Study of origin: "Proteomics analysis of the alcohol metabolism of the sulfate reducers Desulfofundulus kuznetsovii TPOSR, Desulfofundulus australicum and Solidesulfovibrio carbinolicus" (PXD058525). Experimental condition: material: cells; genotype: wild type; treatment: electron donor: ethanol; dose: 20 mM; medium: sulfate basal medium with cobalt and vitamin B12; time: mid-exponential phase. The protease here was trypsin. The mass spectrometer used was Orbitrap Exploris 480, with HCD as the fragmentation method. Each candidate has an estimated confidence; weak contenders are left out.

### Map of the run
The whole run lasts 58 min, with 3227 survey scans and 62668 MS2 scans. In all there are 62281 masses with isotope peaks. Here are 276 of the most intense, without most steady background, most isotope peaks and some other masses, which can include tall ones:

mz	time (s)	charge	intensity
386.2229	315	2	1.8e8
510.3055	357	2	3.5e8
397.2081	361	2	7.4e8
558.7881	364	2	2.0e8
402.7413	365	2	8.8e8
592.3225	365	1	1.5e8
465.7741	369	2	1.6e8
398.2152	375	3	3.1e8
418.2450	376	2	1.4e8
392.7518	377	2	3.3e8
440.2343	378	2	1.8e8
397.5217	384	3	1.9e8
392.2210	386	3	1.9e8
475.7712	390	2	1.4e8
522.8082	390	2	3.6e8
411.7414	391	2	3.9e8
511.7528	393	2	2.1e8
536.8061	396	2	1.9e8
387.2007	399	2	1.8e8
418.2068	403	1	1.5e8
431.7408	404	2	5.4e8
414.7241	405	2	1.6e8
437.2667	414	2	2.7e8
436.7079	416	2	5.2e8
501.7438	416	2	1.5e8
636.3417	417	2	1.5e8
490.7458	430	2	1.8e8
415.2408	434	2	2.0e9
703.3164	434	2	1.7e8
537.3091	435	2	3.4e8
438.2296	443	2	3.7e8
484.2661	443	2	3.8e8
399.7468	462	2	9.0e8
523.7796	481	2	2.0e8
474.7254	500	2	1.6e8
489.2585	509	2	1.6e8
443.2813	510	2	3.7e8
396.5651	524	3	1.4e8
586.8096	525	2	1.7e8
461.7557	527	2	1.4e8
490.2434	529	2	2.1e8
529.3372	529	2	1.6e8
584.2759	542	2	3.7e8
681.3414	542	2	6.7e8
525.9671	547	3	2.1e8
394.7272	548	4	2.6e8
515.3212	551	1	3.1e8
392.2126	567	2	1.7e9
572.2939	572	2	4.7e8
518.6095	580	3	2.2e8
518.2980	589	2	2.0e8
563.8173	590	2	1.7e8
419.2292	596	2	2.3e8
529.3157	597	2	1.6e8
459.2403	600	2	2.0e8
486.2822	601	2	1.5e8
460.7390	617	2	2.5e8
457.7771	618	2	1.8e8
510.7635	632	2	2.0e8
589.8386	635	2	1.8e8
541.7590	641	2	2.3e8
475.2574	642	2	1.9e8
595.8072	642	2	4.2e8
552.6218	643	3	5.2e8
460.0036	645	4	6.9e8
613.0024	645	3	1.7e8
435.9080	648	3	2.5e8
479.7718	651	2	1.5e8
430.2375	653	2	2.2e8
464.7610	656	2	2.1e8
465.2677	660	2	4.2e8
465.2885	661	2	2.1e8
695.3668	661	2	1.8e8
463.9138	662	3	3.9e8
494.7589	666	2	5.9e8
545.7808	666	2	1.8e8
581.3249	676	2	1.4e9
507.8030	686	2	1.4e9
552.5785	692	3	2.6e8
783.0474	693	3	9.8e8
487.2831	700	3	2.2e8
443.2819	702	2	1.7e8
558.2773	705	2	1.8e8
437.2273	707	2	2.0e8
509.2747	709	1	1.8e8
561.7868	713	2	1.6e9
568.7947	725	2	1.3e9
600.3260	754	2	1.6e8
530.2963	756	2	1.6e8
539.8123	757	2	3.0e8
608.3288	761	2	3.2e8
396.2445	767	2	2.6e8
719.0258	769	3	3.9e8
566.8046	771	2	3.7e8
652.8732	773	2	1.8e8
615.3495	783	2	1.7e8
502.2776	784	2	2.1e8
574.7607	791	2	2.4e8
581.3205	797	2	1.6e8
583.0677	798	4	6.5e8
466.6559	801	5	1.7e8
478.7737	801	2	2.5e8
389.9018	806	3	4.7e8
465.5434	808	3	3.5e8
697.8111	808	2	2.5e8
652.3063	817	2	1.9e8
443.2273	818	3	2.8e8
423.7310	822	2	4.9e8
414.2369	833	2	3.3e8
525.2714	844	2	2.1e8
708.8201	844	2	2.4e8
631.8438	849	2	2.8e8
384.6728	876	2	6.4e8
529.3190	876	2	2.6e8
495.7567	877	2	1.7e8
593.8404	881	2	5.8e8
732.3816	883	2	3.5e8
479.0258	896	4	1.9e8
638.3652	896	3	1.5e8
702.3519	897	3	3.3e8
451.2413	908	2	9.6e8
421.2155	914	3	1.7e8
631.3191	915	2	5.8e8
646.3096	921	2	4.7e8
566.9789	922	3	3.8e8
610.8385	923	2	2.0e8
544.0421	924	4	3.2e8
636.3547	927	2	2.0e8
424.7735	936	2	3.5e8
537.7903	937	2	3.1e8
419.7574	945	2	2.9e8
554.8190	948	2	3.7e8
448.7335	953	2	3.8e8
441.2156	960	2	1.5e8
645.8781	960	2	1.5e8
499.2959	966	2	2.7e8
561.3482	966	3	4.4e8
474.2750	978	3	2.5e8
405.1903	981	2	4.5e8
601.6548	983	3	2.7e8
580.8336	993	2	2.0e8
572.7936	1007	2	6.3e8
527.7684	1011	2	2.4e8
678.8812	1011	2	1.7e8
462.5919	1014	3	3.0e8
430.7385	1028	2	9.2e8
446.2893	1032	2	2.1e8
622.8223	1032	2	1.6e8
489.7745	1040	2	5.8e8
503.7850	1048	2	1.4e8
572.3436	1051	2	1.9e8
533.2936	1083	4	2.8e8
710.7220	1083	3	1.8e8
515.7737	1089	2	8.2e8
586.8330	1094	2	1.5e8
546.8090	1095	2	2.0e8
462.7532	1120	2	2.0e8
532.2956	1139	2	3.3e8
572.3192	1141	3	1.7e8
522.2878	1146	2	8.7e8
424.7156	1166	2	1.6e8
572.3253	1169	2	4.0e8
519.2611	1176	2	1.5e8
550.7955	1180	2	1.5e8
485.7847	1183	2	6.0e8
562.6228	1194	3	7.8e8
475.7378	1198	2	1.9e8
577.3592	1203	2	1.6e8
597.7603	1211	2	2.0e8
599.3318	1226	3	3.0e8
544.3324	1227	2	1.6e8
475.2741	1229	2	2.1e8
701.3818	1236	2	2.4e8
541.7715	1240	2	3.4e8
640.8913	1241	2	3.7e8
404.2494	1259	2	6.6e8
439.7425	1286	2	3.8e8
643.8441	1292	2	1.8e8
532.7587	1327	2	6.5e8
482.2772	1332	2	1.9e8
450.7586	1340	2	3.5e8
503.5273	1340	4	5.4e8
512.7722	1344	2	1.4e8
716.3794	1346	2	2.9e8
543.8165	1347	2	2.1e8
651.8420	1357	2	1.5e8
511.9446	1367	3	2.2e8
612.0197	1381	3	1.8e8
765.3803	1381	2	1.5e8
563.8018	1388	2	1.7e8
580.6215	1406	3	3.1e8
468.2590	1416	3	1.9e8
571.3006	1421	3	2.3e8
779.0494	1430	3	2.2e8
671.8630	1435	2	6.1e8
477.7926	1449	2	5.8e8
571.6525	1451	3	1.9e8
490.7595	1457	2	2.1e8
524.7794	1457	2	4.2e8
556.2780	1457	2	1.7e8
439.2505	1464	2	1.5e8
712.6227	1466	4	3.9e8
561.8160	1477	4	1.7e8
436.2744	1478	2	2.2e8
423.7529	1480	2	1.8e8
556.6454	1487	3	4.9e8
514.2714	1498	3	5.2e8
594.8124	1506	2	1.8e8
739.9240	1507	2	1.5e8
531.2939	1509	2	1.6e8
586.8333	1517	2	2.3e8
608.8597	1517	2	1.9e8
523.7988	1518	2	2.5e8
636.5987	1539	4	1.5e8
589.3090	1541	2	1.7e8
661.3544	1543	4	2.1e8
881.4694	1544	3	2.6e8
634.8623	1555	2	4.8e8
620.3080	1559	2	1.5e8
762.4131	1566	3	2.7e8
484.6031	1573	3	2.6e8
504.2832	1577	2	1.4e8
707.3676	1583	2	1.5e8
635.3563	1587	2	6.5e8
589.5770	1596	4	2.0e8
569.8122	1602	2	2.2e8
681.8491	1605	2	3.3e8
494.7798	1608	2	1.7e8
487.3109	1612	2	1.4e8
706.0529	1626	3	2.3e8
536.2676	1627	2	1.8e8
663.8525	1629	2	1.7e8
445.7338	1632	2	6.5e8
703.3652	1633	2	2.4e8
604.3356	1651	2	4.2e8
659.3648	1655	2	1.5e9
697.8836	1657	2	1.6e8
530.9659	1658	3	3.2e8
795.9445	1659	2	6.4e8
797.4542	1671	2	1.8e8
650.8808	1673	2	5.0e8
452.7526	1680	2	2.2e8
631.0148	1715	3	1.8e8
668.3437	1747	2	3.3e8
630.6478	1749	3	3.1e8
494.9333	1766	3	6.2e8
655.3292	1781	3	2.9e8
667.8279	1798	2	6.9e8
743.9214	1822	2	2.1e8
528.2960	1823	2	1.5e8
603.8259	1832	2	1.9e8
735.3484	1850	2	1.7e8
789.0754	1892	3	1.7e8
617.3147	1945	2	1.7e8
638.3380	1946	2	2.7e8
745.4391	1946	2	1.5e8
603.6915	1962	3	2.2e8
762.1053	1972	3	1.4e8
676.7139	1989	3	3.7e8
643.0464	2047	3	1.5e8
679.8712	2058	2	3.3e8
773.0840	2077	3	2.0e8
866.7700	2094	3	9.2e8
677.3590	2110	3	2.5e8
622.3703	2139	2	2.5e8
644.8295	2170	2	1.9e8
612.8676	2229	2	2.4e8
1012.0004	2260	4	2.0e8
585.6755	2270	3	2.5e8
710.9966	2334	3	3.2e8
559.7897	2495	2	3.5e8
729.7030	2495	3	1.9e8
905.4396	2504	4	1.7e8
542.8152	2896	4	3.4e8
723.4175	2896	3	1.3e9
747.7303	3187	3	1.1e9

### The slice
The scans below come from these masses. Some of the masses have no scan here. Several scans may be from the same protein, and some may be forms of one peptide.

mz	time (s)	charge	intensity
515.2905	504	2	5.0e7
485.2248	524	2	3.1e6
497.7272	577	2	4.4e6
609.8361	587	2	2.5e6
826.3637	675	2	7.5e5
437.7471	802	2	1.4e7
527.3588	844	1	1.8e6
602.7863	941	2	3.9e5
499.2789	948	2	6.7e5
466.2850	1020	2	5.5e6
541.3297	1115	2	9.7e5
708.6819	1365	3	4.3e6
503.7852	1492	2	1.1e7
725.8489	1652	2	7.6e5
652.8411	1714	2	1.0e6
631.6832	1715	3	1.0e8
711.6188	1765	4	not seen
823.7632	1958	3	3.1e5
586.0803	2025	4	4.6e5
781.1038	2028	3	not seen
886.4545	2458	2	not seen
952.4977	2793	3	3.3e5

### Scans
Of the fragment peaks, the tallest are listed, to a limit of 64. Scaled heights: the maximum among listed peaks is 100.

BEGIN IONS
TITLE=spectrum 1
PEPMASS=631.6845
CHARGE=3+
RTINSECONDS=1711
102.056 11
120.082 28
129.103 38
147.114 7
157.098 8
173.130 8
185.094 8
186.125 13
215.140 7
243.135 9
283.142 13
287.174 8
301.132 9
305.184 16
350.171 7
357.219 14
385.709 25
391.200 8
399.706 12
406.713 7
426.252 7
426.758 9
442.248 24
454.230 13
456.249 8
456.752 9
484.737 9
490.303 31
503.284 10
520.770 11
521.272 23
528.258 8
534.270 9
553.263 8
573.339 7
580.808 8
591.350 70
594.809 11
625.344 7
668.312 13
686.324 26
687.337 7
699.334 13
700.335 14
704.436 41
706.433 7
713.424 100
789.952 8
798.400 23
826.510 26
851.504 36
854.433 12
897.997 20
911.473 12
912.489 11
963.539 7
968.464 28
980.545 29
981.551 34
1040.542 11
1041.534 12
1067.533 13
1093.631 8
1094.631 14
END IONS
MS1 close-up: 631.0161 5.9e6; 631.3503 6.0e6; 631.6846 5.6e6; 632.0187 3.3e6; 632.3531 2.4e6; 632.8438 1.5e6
Match: YHNLGTPANVLPLNELK [near certain, 99%]
Protein: Aldehyde ferredoxin oxidoreductase (C3Y92_10990, A0A4P6I1Q1, Solidesulfovibrio carbinolicus)
Annotation: {"immonium E": 102.056, "y1-H2O": 129.103, "y1": 147.114, "int. PAN": 283.142, "b2": 301.132, "y6(2+)": 357.219, "int. PLNE": 454.230, "b9(2+)": 484.737, "y4": 503.284, "b4": 528.258, "b10(2+)": 534.270, "b6-H2O": 668.312, "b6": 686.324, "y6": 713.424, "y7": 826.510, "b9": 968.464, "b10": 1067.533, "y10-NH3": 1093.631}
Likely co-fragmented peptide: PSEKEQVLEFLTGKTGK, charge 3, m/z 631.02; its peaks: b2 185.094, y3 305.184, y5 490.303, y6 591.350, b6 699.334, y7 704.436, b7 798.400, y8 851.504, y9 980.545

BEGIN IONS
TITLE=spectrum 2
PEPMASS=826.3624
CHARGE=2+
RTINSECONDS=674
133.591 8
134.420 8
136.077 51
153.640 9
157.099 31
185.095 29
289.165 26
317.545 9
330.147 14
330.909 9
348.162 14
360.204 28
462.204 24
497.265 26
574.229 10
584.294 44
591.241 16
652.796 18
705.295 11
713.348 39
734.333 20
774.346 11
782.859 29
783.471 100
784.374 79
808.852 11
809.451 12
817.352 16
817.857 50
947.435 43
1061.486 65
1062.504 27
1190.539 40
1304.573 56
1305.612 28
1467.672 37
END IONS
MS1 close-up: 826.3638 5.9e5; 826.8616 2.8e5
Match: SPYNENYAESHAGGR [near certain, 99%]
Protein: Aldehyde ferredoxin oxidoreductase (C3Y92_10990, A0A4P6I1Q1, Solidesulfovibrio carbinolicus)
Annotation: {"immonium Y": 136.077, "a2": 157.099, "b2": 185.095, "y3": 289.165, "b3-H2O": 330.147, "b3": 348.162, "y4": 360.204, "b4": 462.204, "y5": 497.265, "b5-NH3": 574.229, "y6": 584.294, "b5": 591.241, "y12(2+)": 652.796, "b6": 705.295, "y7": 713.348, "y13(2+)": 734.333, "y14-NH3(2+)": 774.346, "y14(2+)": 782.859, "y8": 784.374, "p-H2O(2+)": 817.352, "p-NH3(2+)": 817.857, "y9": 947.435, "y10": 1061.486, "y11": 1190.539, "y12": 1304.573, "y13": 1467.672}

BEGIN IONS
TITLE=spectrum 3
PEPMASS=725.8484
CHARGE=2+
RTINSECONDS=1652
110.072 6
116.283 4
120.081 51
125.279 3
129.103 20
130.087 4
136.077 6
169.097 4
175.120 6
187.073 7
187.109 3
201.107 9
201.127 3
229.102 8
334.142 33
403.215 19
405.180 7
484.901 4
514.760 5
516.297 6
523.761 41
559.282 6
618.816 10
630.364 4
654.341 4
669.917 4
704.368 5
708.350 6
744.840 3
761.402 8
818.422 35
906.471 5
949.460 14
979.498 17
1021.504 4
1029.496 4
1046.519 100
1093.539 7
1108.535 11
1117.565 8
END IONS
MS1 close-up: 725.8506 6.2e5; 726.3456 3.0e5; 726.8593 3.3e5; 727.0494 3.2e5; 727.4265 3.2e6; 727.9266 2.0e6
Match: none found

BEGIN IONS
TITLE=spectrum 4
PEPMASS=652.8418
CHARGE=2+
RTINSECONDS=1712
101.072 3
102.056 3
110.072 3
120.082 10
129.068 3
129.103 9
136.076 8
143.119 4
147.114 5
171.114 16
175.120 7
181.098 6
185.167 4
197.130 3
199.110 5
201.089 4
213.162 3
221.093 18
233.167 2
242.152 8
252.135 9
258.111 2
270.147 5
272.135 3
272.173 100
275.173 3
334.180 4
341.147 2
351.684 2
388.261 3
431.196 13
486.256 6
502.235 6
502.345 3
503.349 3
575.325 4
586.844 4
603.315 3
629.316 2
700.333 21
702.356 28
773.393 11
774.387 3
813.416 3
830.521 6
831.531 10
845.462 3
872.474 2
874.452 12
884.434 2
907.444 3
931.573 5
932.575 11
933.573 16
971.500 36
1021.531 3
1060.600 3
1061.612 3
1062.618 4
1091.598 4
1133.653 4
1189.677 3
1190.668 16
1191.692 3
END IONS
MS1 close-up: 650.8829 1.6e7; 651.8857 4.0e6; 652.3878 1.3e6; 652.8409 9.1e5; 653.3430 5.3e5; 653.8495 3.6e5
Match: YGLPTAPAFDPR [near certain, 99%]
Protein: Aldehyde ferredoxin oxidoreductase (C3Y92_10990, A0A4P6I1Q1, Solidesulfovibrio carbinolicus)
Annotation: {"immonium F": 120.082, "immonium Y": 136.076, "int. GL-CO": 143.119, "int. GL": 171.114, "y1": 175.120, "int. PT-H2O": 181.098, "int. PT": 199.110, "b2": 221.093, "int. PTA-H2O": 252.135, "int. PTA": 270.147, "y2": 272.173, "b3": 334.180, "y6(2+)": 351.684, "int. PAFD": 431.196, "y9(2+)": 486.256, "a6": 575.325, "b6": 603.315, "y6": 702.356, "y7": 773.393, "y8": 874.452, "y9": 971.500}

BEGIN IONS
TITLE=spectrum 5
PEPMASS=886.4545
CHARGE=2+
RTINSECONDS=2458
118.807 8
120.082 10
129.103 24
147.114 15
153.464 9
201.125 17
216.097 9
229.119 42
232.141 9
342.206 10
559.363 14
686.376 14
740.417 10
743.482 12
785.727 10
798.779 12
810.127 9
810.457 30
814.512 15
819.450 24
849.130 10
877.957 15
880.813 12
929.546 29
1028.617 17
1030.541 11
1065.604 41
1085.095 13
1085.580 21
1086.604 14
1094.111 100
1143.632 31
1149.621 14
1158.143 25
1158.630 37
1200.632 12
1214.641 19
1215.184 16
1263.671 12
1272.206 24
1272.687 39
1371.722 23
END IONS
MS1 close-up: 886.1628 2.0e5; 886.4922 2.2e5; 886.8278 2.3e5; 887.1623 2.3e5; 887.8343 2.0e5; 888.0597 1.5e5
Match: ASGAGGPMDVDAALTLLGR [very likely, 90%]
Protein: Sel1 repeat family protein (C3Y92_04475, A0A4P6HIA4, Solidesulfovibrio carbinolicus)
Annotation: {"b3": 216.097, "y2": 232.141, "y5": 559.363, "y13(2+)": 686.376, "y7": 743.482, "y8": 814.512, "p-NH3(2+)": 877.957, "y9": 929.546, "y10": 1028.617, "y11": 1143.632, "y13": 1371.722}

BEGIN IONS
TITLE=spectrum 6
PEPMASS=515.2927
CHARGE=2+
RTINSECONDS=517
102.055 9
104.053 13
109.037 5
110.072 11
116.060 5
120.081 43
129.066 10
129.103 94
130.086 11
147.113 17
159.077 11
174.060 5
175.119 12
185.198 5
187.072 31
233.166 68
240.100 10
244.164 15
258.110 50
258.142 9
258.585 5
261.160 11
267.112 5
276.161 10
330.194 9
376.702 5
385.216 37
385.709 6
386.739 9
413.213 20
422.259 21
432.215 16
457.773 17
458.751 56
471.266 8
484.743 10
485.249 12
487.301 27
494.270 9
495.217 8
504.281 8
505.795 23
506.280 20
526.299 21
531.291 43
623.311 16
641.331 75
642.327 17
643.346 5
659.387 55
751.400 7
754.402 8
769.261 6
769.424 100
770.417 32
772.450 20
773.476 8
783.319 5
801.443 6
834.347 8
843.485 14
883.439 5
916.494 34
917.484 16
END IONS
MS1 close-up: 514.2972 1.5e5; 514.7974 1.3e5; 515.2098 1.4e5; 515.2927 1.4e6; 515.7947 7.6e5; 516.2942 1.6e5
Match: LFKDIHEK [near certain, 99%]
Protein: Aldehyde ferredoxin oxidoreductase (C3Y92_10990, A0A4P6I1Q1, Solidesulfovibrio carbinolicus)
Annotation: {"immonium E": 102.055, "immonium H": 110.072, "immonium F": 120.081, "y1-H2O": 129.103, "y1-NH3": 130.086, "y1": 147.113, "a2": 233.166, "y2-H2O": 258.142, "b2": 261.160, "int. HE": 267.112, "y2": 276.161, "y6-NH3(2+)": 376.702, "y6(2+)": 385.216, "y3": 413.213, "y7(2+)": 458.751, "b4": 504.281, "p-H2O(2+)": 506.280, "y4": 526.299, "y5-H2O": 623.311, "y5": 641.331, "y6-H2O": 751.400, "y6": 769.424, "y7": 916.494}

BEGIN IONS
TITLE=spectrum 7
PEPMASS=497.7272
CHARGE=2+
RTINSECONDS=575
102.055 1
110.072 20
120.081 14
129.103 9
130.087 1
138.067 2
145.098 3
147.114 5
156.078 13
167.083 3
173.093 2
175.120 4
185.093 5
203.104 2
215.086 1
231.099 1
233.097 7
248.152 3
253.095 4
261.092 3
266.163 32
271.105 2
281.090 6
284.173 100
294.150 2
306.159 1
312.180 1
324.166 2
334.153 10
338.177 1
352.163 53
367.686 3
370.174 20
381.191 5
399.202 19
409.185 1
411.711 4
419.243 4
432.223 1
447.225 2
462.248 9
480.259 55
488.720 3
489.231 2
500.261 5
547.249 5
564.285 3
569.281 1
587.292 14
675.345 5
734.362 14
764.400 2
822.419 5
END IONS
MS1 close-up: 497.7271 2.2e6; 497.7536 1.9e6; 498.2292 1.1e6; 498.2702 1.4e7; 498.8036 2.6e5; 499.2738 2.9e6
Match: EMFSTSHR [near certain, 99%]
Protein: Aldehyde ferredoxin oxidoreductase (C3Y92_10990, A0A4P6I1Q1, Solidesulfovibrio carbinolicus)
Annotation: {"a1": 102.055, "immonium H": 110.072, "immonium F": 120.081, "y1": 175.120, "a2": 233.097, "b2": 261.092, "y5(2+)": 294.150, "y2": 312.180, "y6(2+)": 367.686, "p-H2O(2+)": 488.720, "y4": 500.261, "y5-H2O": 569.281, "y5": 587.292, "y6": 734.362}

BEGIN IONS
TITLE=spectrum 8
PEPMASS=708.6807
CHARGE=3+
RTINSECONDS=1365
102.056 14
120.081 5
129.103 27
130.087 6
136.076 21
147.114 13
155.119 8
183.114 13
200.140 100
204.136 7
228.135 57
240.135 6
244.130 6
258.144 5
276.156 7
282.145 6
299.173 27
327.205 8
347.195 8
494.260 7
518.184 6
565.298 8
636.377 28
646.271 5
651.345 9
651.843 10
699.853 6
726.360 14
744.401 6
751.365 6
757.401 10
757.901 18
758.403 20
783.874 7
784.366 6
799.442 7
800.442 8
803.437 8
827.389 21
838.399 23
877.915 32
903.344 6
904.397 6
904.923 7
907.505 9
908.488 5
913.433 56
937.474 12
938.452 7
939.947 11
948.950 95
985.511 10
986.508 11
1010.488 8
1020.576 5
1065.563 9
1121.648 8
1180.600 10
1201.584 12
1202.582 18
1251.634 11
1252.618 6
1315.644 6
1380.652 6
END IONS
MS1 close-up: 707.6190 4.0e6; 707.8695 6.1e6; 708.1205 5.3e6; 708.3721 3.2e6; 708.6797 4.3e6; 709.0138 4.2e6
Match: NLAATSDAEADKVSGEAFAEK [near certain, 99%]
Protein: Aldehyde ferredoxin oxidoreductase (C3Y92_10990, A0A4P6I1Q1, Solidesulfovibrio carbinolicus)
Annotation: {"immonium E": 102.056, "immonium F": 120.081, "y1-H2O": 129.103, "y1-NH3": 130.087, "y1": 147.114, "a2": 200.140, "b2": 228.135, "int. DK": 244.130, "y2-H2O": 258.144, "y2": 276.156, "b3-NH3": 282.145, "b3": 299.173, "y3": 347.195, "y4": 494.260, "y5": 565.298, "y14(2+)": 726.360, "y7": 751.365, "y15(2+)": 783.874, "y16(2+)": 827.389, "y8": 838.399, "y17(2+)": 877.915, "y18-NH3(2+)": 904.923, "y18(2+)": 913.433, "y9": 937.474, "y19-H2O(2+)": 939.947, "y19(2+)": 948.950, "y10": 1065.563, "y11": 1180.600, "y12": 1251.634}

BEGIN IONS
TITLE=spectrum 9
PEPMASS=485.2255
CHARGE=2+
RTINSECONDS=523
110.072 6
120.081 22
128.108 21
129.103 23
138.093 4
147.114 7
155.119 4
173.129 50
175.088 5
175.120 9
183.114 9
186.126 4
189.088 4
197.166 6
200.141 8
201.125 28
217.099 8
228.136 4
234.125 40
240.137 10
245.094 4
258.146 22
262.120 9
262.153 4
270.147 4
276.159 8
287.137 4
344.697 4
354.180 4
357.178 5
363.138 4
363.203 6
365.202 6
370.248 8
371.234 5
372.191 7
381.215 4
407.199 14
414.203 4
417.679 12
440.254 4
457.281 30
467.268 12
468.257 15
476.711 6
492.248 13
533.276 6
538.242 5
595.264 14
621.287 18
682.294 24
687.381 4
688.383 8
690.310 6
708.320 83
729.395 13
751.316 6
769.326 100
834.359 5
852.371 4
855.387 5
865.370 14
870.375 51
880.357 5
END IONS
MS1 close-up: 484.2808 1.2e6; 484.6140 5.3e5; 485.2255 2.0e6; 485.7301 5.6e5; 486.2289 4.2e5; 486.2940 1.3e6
Match: VTSSGMMEK [near certain, 99%]
Protein: Aldehyde ferredoxin oxidoreductase (C3Y92_10990, A0A4P6I1Q1, Solidesulfovibrio carbinolicus)
Annotation: {"y1-H2O": 129.103, "y1": 147.114, "a2": 173.129, "b2-H2O": 183.114, "int. TS": 189.088, "b2": 201.125, "y2-H2O": 258.146, "b3-H2O": 270.147, "y2": 276.159, "b4-H2O": 357.178, "int. SSGM": 363.138, "y3": 407.199, "b5-H2O": 414.203, "p-NH3(2+)": 476.711, "y4": 538.242, "y5": 595.264, "y6": 682.294, "y7-H2O": 751.316, "y7": 769.326, "y8-H2O": 852.371, "y8": 870.375}
Likely co-fragmented peptide: NFSEETSR, charge 2, m/z 485.22; its peaks: y1 175.120, b2 262.120, y2 262.153, y3 363.203, y4 492.248, y5 621.287, y6 708.320, y7 855.387

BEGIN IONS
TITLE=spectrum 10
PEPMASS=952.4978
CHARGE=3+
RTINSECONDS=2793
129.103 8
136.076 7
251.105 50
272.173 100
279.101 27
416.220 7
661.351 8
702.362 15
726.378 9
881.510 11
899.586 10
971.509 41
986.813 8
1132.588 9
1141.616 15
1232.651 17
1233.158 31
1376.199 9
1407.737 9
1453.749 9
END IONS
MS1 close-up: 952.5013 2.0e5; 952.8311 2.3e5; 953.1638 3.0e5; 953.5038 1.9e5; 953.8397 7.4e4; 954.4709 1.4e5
Against scan 4, this peptide measures about 1550.80 Da heavier. Recurring here: scan 4's y2, y6 and y9.
Match: DYLGGSGLAALLYEKYGLPTAPAFDPR [toss-up, 60%]; else other [toss-up, 40%]
Protein: Aldehyde ferredoxin oxidoreductase (C3Y92_10990, A0A4P6I1Q1, Solidesulfovibrio carbinolicus), if the peptide is right
Annotation: {"immonium Y": 136.076, "a2": 251.105, "y2": 272.173, "b2": 279.101, "y6": 702.362, "y9": 971.509, "y11": 1141.616, "y24(2+)": 1232.651, "y24(2+) M+1": 1233.158}

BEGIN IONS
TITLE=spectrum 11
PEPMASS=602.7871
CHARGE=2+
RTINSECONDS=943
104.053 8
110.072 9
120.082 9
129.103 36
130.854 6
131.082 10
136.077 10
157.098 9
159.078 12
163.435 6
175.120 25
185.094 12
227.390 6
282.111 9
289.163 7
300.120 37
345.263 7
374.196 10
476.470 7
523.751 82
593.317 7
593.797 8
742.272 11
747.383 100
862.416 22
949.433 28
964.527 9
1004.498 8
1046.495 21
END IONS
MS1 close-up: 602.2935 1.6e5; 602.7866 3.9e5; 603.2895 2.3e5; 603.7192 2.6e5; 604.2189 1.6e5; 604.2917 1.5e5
Match: GTPSDPQEAFR [near certain, 99%]
Protein: Sel1 repeat family protein (C3Y92_04475, A0A4P6HIA4, Solidesulfovibrio carbinolicus)
Annotation: {"immonium F": 120.082, "a2": 131.082, "int. PS-CO": 157.098, "b2": 159.078, "y1": 175.120, "int. PS": 185.094, "int. PSD-H2O": 282.111, "int. PSD": 300.120, "y6(2+)": 374.196, "y9(2+)": 523.751, "y6": 747.383, "y7": 862.416, "y8": 949.433, "y9": 1046.495}

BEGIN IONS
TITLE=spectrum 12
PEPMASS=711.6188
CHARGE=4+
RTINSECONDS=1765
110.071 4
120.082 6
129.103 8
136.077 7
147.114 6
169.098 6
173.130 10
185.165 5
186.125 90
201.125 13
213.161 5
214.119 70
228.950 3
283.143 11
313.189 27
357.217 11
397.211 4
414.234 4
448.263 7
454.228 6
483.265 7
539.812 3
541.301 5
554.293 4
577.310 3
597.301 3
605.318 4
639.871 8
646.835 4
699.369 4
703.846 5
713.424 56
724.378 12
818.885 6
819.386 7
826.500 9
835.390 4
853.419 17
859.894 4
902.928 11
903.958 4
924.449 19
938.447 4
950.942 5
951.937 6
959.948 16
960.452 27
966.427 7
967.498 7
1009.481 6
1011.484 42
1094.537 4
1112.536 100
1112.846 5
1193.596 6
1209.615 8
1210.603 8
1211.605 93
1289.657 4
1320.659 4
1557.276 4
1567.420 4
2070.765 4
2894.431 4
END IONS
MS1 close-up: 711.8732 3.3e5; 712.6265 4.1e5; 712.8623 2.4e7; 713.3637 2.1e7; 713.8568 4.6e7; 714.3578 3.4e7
Against scan 1, the neutral mass is about 950.41 Da heavier. Shared peaks include that scan's y1, y6, y6(2+) and y7. Moved by the same mass, divided by the ion's charge: that scan's b9(2+) to 959.948 (b18(2+) here), b10(2+) to 1009.481 (b19(2+) here).
Match: VTSSGMMEKYHNLGTPANVLPLNELK [very likely, 90%]
Protein: Aldehyde ferredoxin oxidoreductase (C3Y92_10990, A0A4P6I1Q1, Solidesulfovibrio carbinolicus)
Annotation: {"immonium H": 110.071, "y1-H2O": 129.103, "immonium Y": 136.077, "y1": 147.114, "a2": 173.130, "b2": 201.125, "y6(2+)": 357.217, "y6": 713.424, "b15(2+)": 818.885, "b15(2+) M+1": 819.386, "y7": 826.500, "b17(2+)": 902.928, "b18-H2O(2+)": 950.942, "b18(2+)": 959.948, "b18(2+) M+1": 960.452, "b19(2+)": 1009.481}

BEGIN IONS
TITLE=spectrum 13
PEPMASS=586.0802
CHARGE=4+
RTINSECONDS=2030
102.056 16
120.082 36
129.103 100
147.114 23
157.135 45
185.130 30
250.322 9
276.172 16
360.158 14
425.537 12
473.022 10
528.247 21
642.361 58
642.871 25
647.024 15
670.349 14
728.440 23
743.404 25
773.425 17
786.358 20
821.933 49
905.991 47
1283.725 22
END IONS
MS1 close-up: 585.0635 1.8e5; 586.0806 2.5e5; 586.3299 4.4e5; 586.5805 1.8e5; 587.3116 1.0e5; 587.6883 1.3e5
Match: LAAFKPAPFDPEAEKDVLAAIK [very likely, 90%]
Protein: Sel1 repeat family protein (C3Y92_04475, A0A4P6HIA4, Solidesulfovibrio carbinolicus)
Annotation: {"immonium E": 102.056, "immonium F": 120.082, "y1-H2O": 129.103, "y1": 147.114, "a2": 157.135, "b2": 185.130, "int. FK": 276.172, "int. PFD": 360.158, "int. PAPFD": 528.247, "y12(2+)": 642.361, "y18(3+)": 647.024, "y21(3+)": 743.404, "y14(2+)": 773.425, "y15(2+)": 821.933, "y17(2+)": 905.991, "y12": 1283.725}

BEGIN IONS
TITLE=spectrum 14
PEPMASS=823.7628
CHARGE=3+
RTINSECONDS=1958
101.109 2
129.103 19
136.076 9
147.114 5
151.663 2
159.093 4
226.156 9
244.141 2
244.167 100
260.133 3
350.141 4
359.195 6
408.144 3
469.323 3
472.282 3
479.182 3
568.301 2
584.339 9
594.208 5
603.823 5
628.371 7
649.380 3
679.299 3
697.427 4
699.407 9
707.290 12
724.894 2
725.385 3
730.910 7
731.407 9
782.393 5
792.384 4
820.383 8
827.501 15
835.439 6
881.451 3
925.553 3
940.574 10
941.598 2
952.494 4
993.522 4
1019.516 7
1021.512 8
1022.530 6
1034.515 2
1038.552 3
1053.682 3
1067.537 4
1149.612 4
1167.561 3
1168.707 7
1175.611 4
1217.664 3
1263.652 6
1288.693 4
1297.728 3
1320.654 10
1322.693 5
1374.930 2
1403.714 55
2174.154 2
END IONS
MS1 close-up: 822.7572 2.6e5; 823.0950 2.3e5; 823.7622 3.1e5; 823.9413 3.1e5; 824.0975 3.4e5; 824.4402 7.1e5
Match: RFTEVTTWKGPVDAVYMEALR [very likely, 90%]
Protein: Aldehyde ferredoxin oxidoreductase (C3Y92_10990, A0A4P6I1Q1, Solidesulfovibrio carbinolicus)
Annotation: {"immonium K": 101.109, "immonium Y": 136.076, "immonium W": 159.093, "b10(2+)": 603.823, "y13(2+)": 724.894, "y6": 782.393, "b7": 835.439, "y7": 881.451, "y8": 952.494, "a8": 993.522, "b8": 1021.512, "y9": 1067.537, "b9": 1149.612, "y11": 1263.652, "y12": 1320.654}

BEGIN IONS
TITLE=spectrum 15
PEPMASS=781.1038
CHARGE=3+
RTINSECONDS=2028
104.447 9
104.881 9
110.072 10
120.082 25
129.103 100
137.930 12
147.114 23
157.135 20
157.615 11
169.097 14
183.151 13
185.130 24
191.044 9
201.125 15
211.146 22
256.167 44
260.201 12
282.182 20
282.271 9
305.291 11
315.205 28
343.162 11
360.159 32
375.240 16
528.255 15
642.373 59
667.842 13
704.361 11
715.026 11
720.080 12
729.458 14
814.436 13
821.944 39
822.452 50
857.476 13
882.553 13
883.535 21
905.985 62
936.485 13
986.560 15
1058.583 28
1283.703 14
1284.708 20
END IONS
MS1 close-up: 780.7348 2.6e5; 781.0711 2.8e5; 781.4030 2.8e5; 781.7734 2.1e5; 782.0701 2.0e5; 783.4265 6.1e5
The same neutral mass as scan 13, at another charge and at about the same time. The peaks in common include scan 13's b2, y1, y12, y12(2+), y15(2+) and y17(2+).
Match: LAAFKPAPFDPEAEKDVLAAIK [very likely, 90%]
Protein: Sel1 repeat family protein (C3Y92_04475, A0A4P6HIA4, Solidesulfovibrio carbinolicus)
Annotation: {"immonium F": 120.082, "y1-H2O": 129.103, "y1": 147.114, "a2": 157.135, "b2": 185.130, "b3": 256.167, "y2": 260.201, "int. PFD": 360.159, "y12(2+)": 642.373, "y7": 729.458, "y15(2+)": 821.944, "y15(2+) M+1": 822.452, "y16(2+)": 857.476, "y17(2+)": 905.985, "b10": 1058.583, "y12": 1283.703, "y12 M+1": 1284.708}

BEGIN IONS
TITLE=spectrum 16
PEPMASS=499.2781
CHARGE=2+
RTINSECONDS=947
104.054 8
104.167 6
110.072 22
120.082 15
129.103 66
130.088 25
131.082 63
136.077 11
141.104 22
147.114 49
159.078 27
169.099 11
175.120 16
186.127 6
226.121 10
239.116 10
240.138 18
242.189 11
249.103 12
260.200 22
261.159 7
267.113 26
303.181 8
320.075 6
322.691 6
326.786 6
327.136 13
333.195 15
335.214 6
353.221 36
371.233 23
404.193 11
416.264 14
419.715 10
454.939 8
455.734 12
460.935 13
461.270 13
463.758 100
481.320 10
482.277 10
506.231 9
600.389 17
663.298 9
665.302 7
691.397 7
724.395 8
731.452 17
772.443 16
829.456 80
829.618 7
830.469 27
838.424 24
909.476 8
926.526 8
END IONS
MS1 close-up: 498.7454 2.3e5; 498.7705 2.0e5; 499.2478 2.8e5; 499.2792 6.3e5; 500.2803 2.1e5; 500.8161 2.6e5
Match: APGGDALLQR [near certain, 99%]
Protein: Sel1 repeat family protein (C3Y92_04475, A0A4P6HIA4, Solidesulfovibrio carbinolicus)
Annotation: {"a2": 141.104, "b2": 169.099, "y1": 175.120, "b3": 226.121, "y2": 303.181, "y3": 416.264, "y9(2+)": 463.758, "y5": 600.389, "y7": 772.443, "y8": 829.456, "y9-NH3": 909.476, "y9": 926.526}

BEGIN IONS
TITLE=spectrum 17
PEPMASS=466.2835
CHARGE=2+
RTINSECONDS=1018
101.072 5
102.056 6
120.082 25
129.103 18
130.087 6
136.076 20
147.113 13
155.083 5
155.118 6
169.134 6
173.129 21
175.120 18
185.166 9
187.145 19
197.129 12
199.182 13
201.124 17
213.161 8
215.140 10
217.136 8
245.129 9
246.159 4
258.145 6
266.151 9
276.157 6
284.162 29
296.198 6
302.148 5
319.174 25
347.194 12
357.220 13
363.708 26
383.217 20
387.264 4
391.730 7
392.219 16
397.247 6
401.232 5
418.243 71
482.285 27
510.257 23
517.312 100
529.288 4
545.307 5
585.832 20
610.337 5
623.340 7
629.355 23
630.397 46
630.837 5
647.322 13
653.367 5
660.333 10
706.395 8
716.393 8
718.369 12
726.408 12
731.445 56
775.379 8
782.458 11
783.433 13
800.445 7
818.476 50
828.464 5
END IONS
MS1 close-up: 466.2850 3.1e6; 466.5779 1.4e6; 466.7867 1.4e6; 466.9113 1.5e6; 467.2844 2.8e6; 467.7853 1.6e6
Match: LSTLVVGSR [near certain, 99%]
Protein: Aldehyde ferredoxin oxidoreductase (C3Y92_10990, A0A4P6I1Q1, Solidesulfovibrio carbinolicus)
Annotation: {"a2": 173.129, "y1": 175.120, "int. LV-CO": 185.166, "int. TL-CO": 187.145, "int. TL-H2O": 197.129, "b2": 201.124, "int. LV": 213.161, "int. TL": 215.140, "y2-NH3": 245.129, "b3-H2O": 284.162, "y3-NH3": 302.148, "y3": 319.174, "y7-H2O(2+)": 357.220, "b4-H2O": 397.247, "y8-NH3(2+)": 401.232, "y4": 418.243, "y5": 517.312, "y6": 630.397, "y7": 731.445, "y8": 818.476}
Likely co-fragmented peptide: M[Oxidation]TRLEQIYAEK, charge 3, m/z 466.58; its peaks: y1 147.113, y2 276.157, y3 347.194, y4 510.257, y5 623.340, b5 647.322, b6 775.379

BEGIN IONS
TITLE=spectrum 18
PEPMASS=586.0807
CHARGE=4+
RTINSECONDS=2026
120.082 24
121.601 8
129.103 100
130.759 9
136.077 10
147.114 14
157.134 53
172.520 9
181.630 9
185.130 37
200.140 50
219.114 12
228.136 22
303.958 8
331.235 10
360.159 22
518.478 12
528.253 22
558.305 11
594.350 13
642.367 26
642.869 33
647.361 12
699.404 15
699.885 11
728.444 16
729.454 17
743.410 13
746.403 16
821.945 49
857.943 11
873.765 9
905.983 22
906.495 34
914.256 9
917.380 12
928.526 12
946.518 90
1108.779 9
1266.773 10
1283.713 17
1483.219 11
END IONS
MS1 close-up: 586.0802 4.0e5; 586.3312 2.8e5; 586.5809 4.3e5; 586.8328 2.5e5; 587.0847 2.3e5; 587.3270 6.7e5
Same precursor as scan 13 and at about the same time. Shared peaks include scan 13's b2, y1, y12, y12(2+), y15(2+), y17(2+) and y21(3+).
Match: LAAFKPAPFDPEAEKDVLAAIK [very likely, 90%]
Protein: Sel1 repeat family protein (C3Y92_04475, A0A4P6HIA4, Solidesulfovibrio carbinolicus)
Annotation: {"immonium F": 120.082, "y1-H2O": 129.103, "y1": 147.114, "a2": 157.134, "b2": 185.130, "y3": 331.235, "int. PFD": 360.159, "int. PAPFD": 528.253, "y12(2+)": 642.367, "y12(2+) M+1": 642.869, "y13(2+)": 699.885, "y7": 729.454, "y21(3+)": 743.410, "y15(2+)": 821.945, "y17(2+)": 905.983, "y12": 1283.713}

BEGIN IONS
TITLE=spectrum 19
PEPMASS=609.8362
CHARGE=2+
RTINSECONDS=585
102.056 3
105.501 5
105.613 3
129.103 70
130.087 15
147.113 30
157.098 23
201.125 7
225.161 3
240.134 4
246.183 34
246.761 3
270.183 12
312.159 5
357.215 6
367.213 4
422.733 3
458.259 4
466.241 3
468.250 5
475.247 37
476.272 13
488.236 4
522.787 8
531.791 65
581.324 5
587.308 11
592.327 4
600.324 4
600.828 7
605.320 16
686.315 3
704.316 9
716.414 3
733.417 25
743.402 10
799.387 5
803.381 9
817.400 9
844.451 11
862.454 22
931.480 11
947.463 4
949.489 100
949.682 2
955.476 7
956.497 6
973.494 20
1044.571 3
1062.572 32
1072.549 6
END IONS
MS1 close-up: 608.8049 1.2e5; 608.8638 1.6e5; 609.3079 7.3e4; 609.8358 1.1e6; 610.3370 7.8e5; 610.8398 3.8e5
Match: GVISEKETEVK [near certain, 99%]
Protein: Aldehyde ferredoxin oxidoreductase (C3Y92_10990, A0A4P6I1Q1, Solidesulfovibrio carbinolicus)
Annotation: {"immonium E": 102.056, "a2": 129.103, "y1-NH3": 130.087, "y1": 147.113, "b2": 157.098, "int. IS": 201.125, "y2": 246.183, "b3": 270.183, "b4": 357.215, "y6(2+)": 367.213, "b8(2+)": 422.733, "y4-H2O": 458.259, "y8-H2O(2+)": 466.241, "b5-H2O": 468.250, "y8(2+)": 475.247, "y4": 476.272, "int. EKET": 488.236, "y9-H2O(2+)": 522.787, "y9(2+)": 531.791, "y10(2+)": 581.324, "y5-H2O": 587.308, "p-H2O(2+)": 600.828, "y5": 605.320, "y6": 733.417, "b7": 743.402, "b8": 844.451, "y7": 862.454, "y8-H2O": 931.480, "y8": 949.489, "b9-H2O": 955.476, "b9": 973.494, "y9-H2O": 1044.571, "y9": 1062.572, "b10": 1072.549}

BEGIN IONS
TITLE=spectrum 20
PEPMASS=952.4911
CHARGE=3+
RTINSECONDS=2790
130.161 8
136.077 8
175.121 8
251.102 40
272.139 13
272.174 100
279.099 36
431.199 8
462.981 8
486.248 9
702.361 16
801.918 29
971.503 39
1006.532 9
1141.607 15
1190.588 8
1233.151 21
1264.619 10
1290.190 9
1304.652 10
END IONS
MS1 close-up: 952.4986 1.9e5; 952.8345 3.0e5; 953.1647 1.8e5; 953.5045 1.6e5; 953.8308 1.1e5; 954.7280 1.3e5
Against scan 4, the neutral mass is about 1550.78 Da heavier. The peaks in common include scan 4's y1, y2, y6, y9 and y9(2+).
Match: DYLGGSGLAALLYEKYGLPTAPAFDPR [very likely, 90%]
Protein: Aldehyde ferredoxin oxidoreductase (C3Y92_10990, A0A4P6I1Q1, Solidesulfovibrio carbinolicus)
Annotation: {"immonium Y": 136.077, "y1": 175.121, "a2": 251.102, "y2": 272.174, "b2": 279.099, "b4-H2O": 431.199, "y9(2+)": 486.248, "y6": 702.361, "y9": 971.503, "y11": 1141.607, "y12": 1304.652}

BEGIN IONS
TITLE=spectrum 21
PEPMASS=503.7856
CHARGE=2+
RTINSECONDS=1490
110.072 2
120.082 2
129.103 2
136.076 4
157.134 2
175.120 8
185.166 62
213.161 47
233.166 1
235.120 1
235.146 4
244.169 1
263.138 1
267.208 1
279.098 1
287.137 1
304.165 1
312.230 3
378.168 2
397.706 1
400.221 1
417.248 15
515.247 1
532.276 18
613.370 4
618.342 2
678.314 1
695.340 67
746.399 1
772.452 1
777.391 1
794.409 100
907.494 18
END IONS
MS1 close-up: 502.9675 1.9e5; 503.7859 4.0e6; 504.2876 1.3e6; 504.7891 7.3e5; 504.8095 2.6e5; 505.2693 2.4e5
Match: VLVYDLER [near certain, 99%]
Protein: Aldehyde ferredoxin oxidoreductase (C3Y92_10990, A0A4P6I1Q1, Solidesulfovibrio carbinolicus)
Annotation: {"immonium Y": 136.076, "y1": 175.120, "a2": 185.166, "b2": 213.161, "int. YD": 279.098, "y2-NH3": 287.137, "y2": 304.165, "b3": 312.230, "int. VYD": 378.168, "y6(2+)": 397.706, "y3-NH3": 400.221, "y3": 417.248, "y4-NH3": 515.247, "y4": 532.276, "y5-NH3": 678.314, "y5": 695.340, "y6": 794.409, "y7": 907.494}

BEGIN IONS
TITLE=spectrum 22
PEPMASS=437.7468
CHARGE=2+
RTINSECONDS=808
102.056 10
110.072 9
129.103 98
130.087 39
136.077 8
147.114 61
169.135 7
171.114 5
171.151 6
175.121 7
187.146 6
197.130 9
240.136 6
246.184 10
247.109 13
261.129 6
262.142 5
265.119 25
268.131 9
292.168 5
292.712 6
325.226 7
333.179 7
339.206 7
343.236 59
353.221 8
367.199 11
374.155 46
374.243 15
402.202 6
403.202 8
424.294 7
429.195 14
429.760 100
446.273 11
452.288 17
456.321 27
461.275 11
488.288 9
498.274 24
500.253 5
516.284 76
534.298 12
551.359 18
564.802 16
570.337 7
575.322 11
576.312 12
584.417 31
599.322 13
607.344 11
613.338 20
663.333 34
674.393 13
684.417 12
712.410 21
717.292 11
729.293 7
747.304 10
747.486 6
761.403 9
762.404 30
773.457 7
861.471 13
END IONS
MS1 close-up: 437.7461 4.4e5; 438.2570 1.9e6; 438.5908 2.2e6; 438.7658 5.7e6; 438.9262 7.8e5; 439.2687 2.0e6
Match: LGAGAVMGAK [very likely, 90%]
Protein: Aldehyde ferredoxin oxidoreductase (C3Y92_10990, A0A4P6I1Q1, Solidesulfovibrio carbinolicus)
Annotation: {"y1-H2O": 129.103, "y1-NH3": 130.087, "y1": 147.114, "b2": 171.114, "y6": 576.312, "y9": 761.403}

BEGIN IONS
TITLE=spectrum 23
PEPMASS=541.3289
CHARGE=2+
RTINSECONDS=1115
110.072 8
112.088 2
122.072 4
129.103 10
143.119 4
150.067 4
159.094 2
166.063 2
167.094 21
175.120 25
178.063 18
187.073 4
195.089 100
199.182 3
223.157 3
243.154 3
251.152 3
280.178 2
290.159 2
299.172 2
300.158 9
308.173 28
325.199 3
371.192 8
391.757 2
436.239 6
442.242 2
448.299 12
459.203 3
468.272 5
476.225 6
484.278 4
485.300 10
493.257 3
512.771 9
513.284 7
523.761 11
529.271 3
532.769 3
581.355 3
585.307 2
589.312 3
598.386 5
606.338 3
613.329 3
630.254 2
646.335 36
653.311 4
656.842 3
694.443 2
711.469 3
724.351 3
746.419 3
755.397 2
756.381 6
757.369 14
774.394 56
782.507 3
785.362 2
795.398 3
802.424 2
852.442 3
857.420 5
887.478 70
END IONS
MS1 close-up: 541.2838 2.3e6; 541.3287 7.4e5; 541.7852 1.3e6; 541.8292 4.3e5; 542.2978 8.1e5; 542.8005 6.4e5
Match: GELAILPGRR [near certain, 99%]
Protein: Aldehyde ferredoxin oxidoreductase (C3Y92_10990, A0A4P6I1Q1, Solidesulfovibrio carbinolicus)
Annotation: {"immonium R-NH3": 112.088, "y1": 175.120, "b2": 187.073, "b3": 300.158, "b4": 371.192, "y7(2+)": 391.757, "y8(2+)": 448.299, "y4-NH3": 468.272, "b5": 484.278, "y4": 485.300, "y5-NH3": 581.355, "y5": 598.386, "y6-NH3": 694.443, "y6": 711.469, "y7": 782.507}
Likely co-fragmented peptide: GHIQGIWDR, charge 2, m/z 541.28; its peaks: b2 195.089, b3 308.173, b5 493.257, y4 589.312, b6 606.338, y5 646.335, y6 774.394, y7 887.478

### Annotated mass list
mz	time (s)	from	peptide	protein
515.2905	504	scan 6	LFKDIHEK	Aldehyde ferredoxin oxidoreductase (A0A4P6I1Q1)
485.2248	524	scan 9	VTSSGMMEK	Aldehyde ferredoxin oxidoreductase (A0A4P6I1Q1)
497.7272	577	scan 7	EMFSTSHR	Aldehyde ferredoxin oxidoreductase (A0A4P6I1Q1)
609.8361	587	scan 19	GVISEKETEVK	Aldehyde ferredoxin oxidoreductase (A0A4P6I1Q1)
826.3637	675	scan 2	SPYNENYAESHAGGR	Aldehyde ferredoxin oxidoreductase (A0A4P6I1Q1)
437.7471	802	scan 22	LGAGAVMGAK	Aldehyde ferredoxin oxidoreductase (A0A4P6I1Q1)
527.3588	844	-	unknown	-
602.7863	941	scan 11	GTPSDPQEAFR	Sel1 repeat family protein (A0A4P6HIA4)
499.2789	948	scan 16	APGGDALLQR	Sel1 repeat family protein (A0A4P6HIA4)
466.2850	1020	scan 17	LSTLVVGSR	Aldehyde ferredoxin oxidoreductase (A0A4P6I1Q1)
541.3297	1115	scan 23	GELAILPGRR	Aldehyde ferredoxin oxidoreductase (A0A4P6I1Q1)
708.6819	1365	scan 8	NLAATSDAEADKVSGEAFAEK	Aldehyde ferredoxin oxidoreductase (A0A4P6I1Q1)
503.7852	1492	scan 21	VLVYDLER	Aldehyde ferredoxin oxidoreductase (A0A4P6I1Q1)
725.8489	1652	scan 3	unknown	-
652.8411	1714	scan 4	YGLPTAPAFDPR	Aldehyde ferredoxin oxidoreductase (A0A4P6I1Q1)
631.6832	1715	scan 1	YHNLGTPANVLPLNELK	Aldehyde ferredoxin oxidoreductase (A0A4P6I1Q1)
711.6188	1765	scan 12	VTSSGMMEKYHNLGTPANVLPLNELK	Aldehyde ferredoxin oxidoreductase (A0A4P6I1Q1)
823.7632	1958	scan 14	RFTEVTTWKGPVDAVYMEALR	Aldehyde ferredoxin oxidoreductase (A0A4P6I1Q1)
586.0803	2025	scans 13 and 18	LAAFKPAPFDPEAEKDVLAAIK	Sel1 repeat family protein (A0A4P6HIA4)
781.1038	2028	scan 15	LAAFKPAPFDPEAEKDVLAAIK	Sel1 repeat family protein (A0A4P6HIA4)
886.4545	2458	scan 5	ASGAGGPMDVDAALTLLGR	Sel1 repeat family protein (A0A4P6HIA4)
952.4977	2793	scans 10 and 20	DYLGGSGLAALLYEKYGLPTAPAFDPR	Aldehyde ferredoxin oxidoreductase (A0A4P6I1Q1)

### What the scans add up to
- Scans 1, 2, 4, 6, 7, 8, 9, 12, 14, 17, 19, 20, 21, 22 and 23: 15 peptides of Aldehyde ferredoxin oxidoreductase (C3Y92_10990, A0A4P6I1Q1, Solidesulfovibrio carbinolicus). These scans cover residues 11-18, 21-57, 83-97, 119-127, 189-198, 222-255, 261-281, 304-311, 370-380 and 550-570 of its 594 residues. Scan 10 may belong here too.
- Scans 5, 11, 13, 15, 16 and 18: 4 peptides of Sel1 repeat family protein (C3Y92_04475, A0A4P6HIA4, Solidesulfovibrio carbinolicus). These scans cover residues 161-179, 563-573, 617-626 and 650-671 of its 705 residues.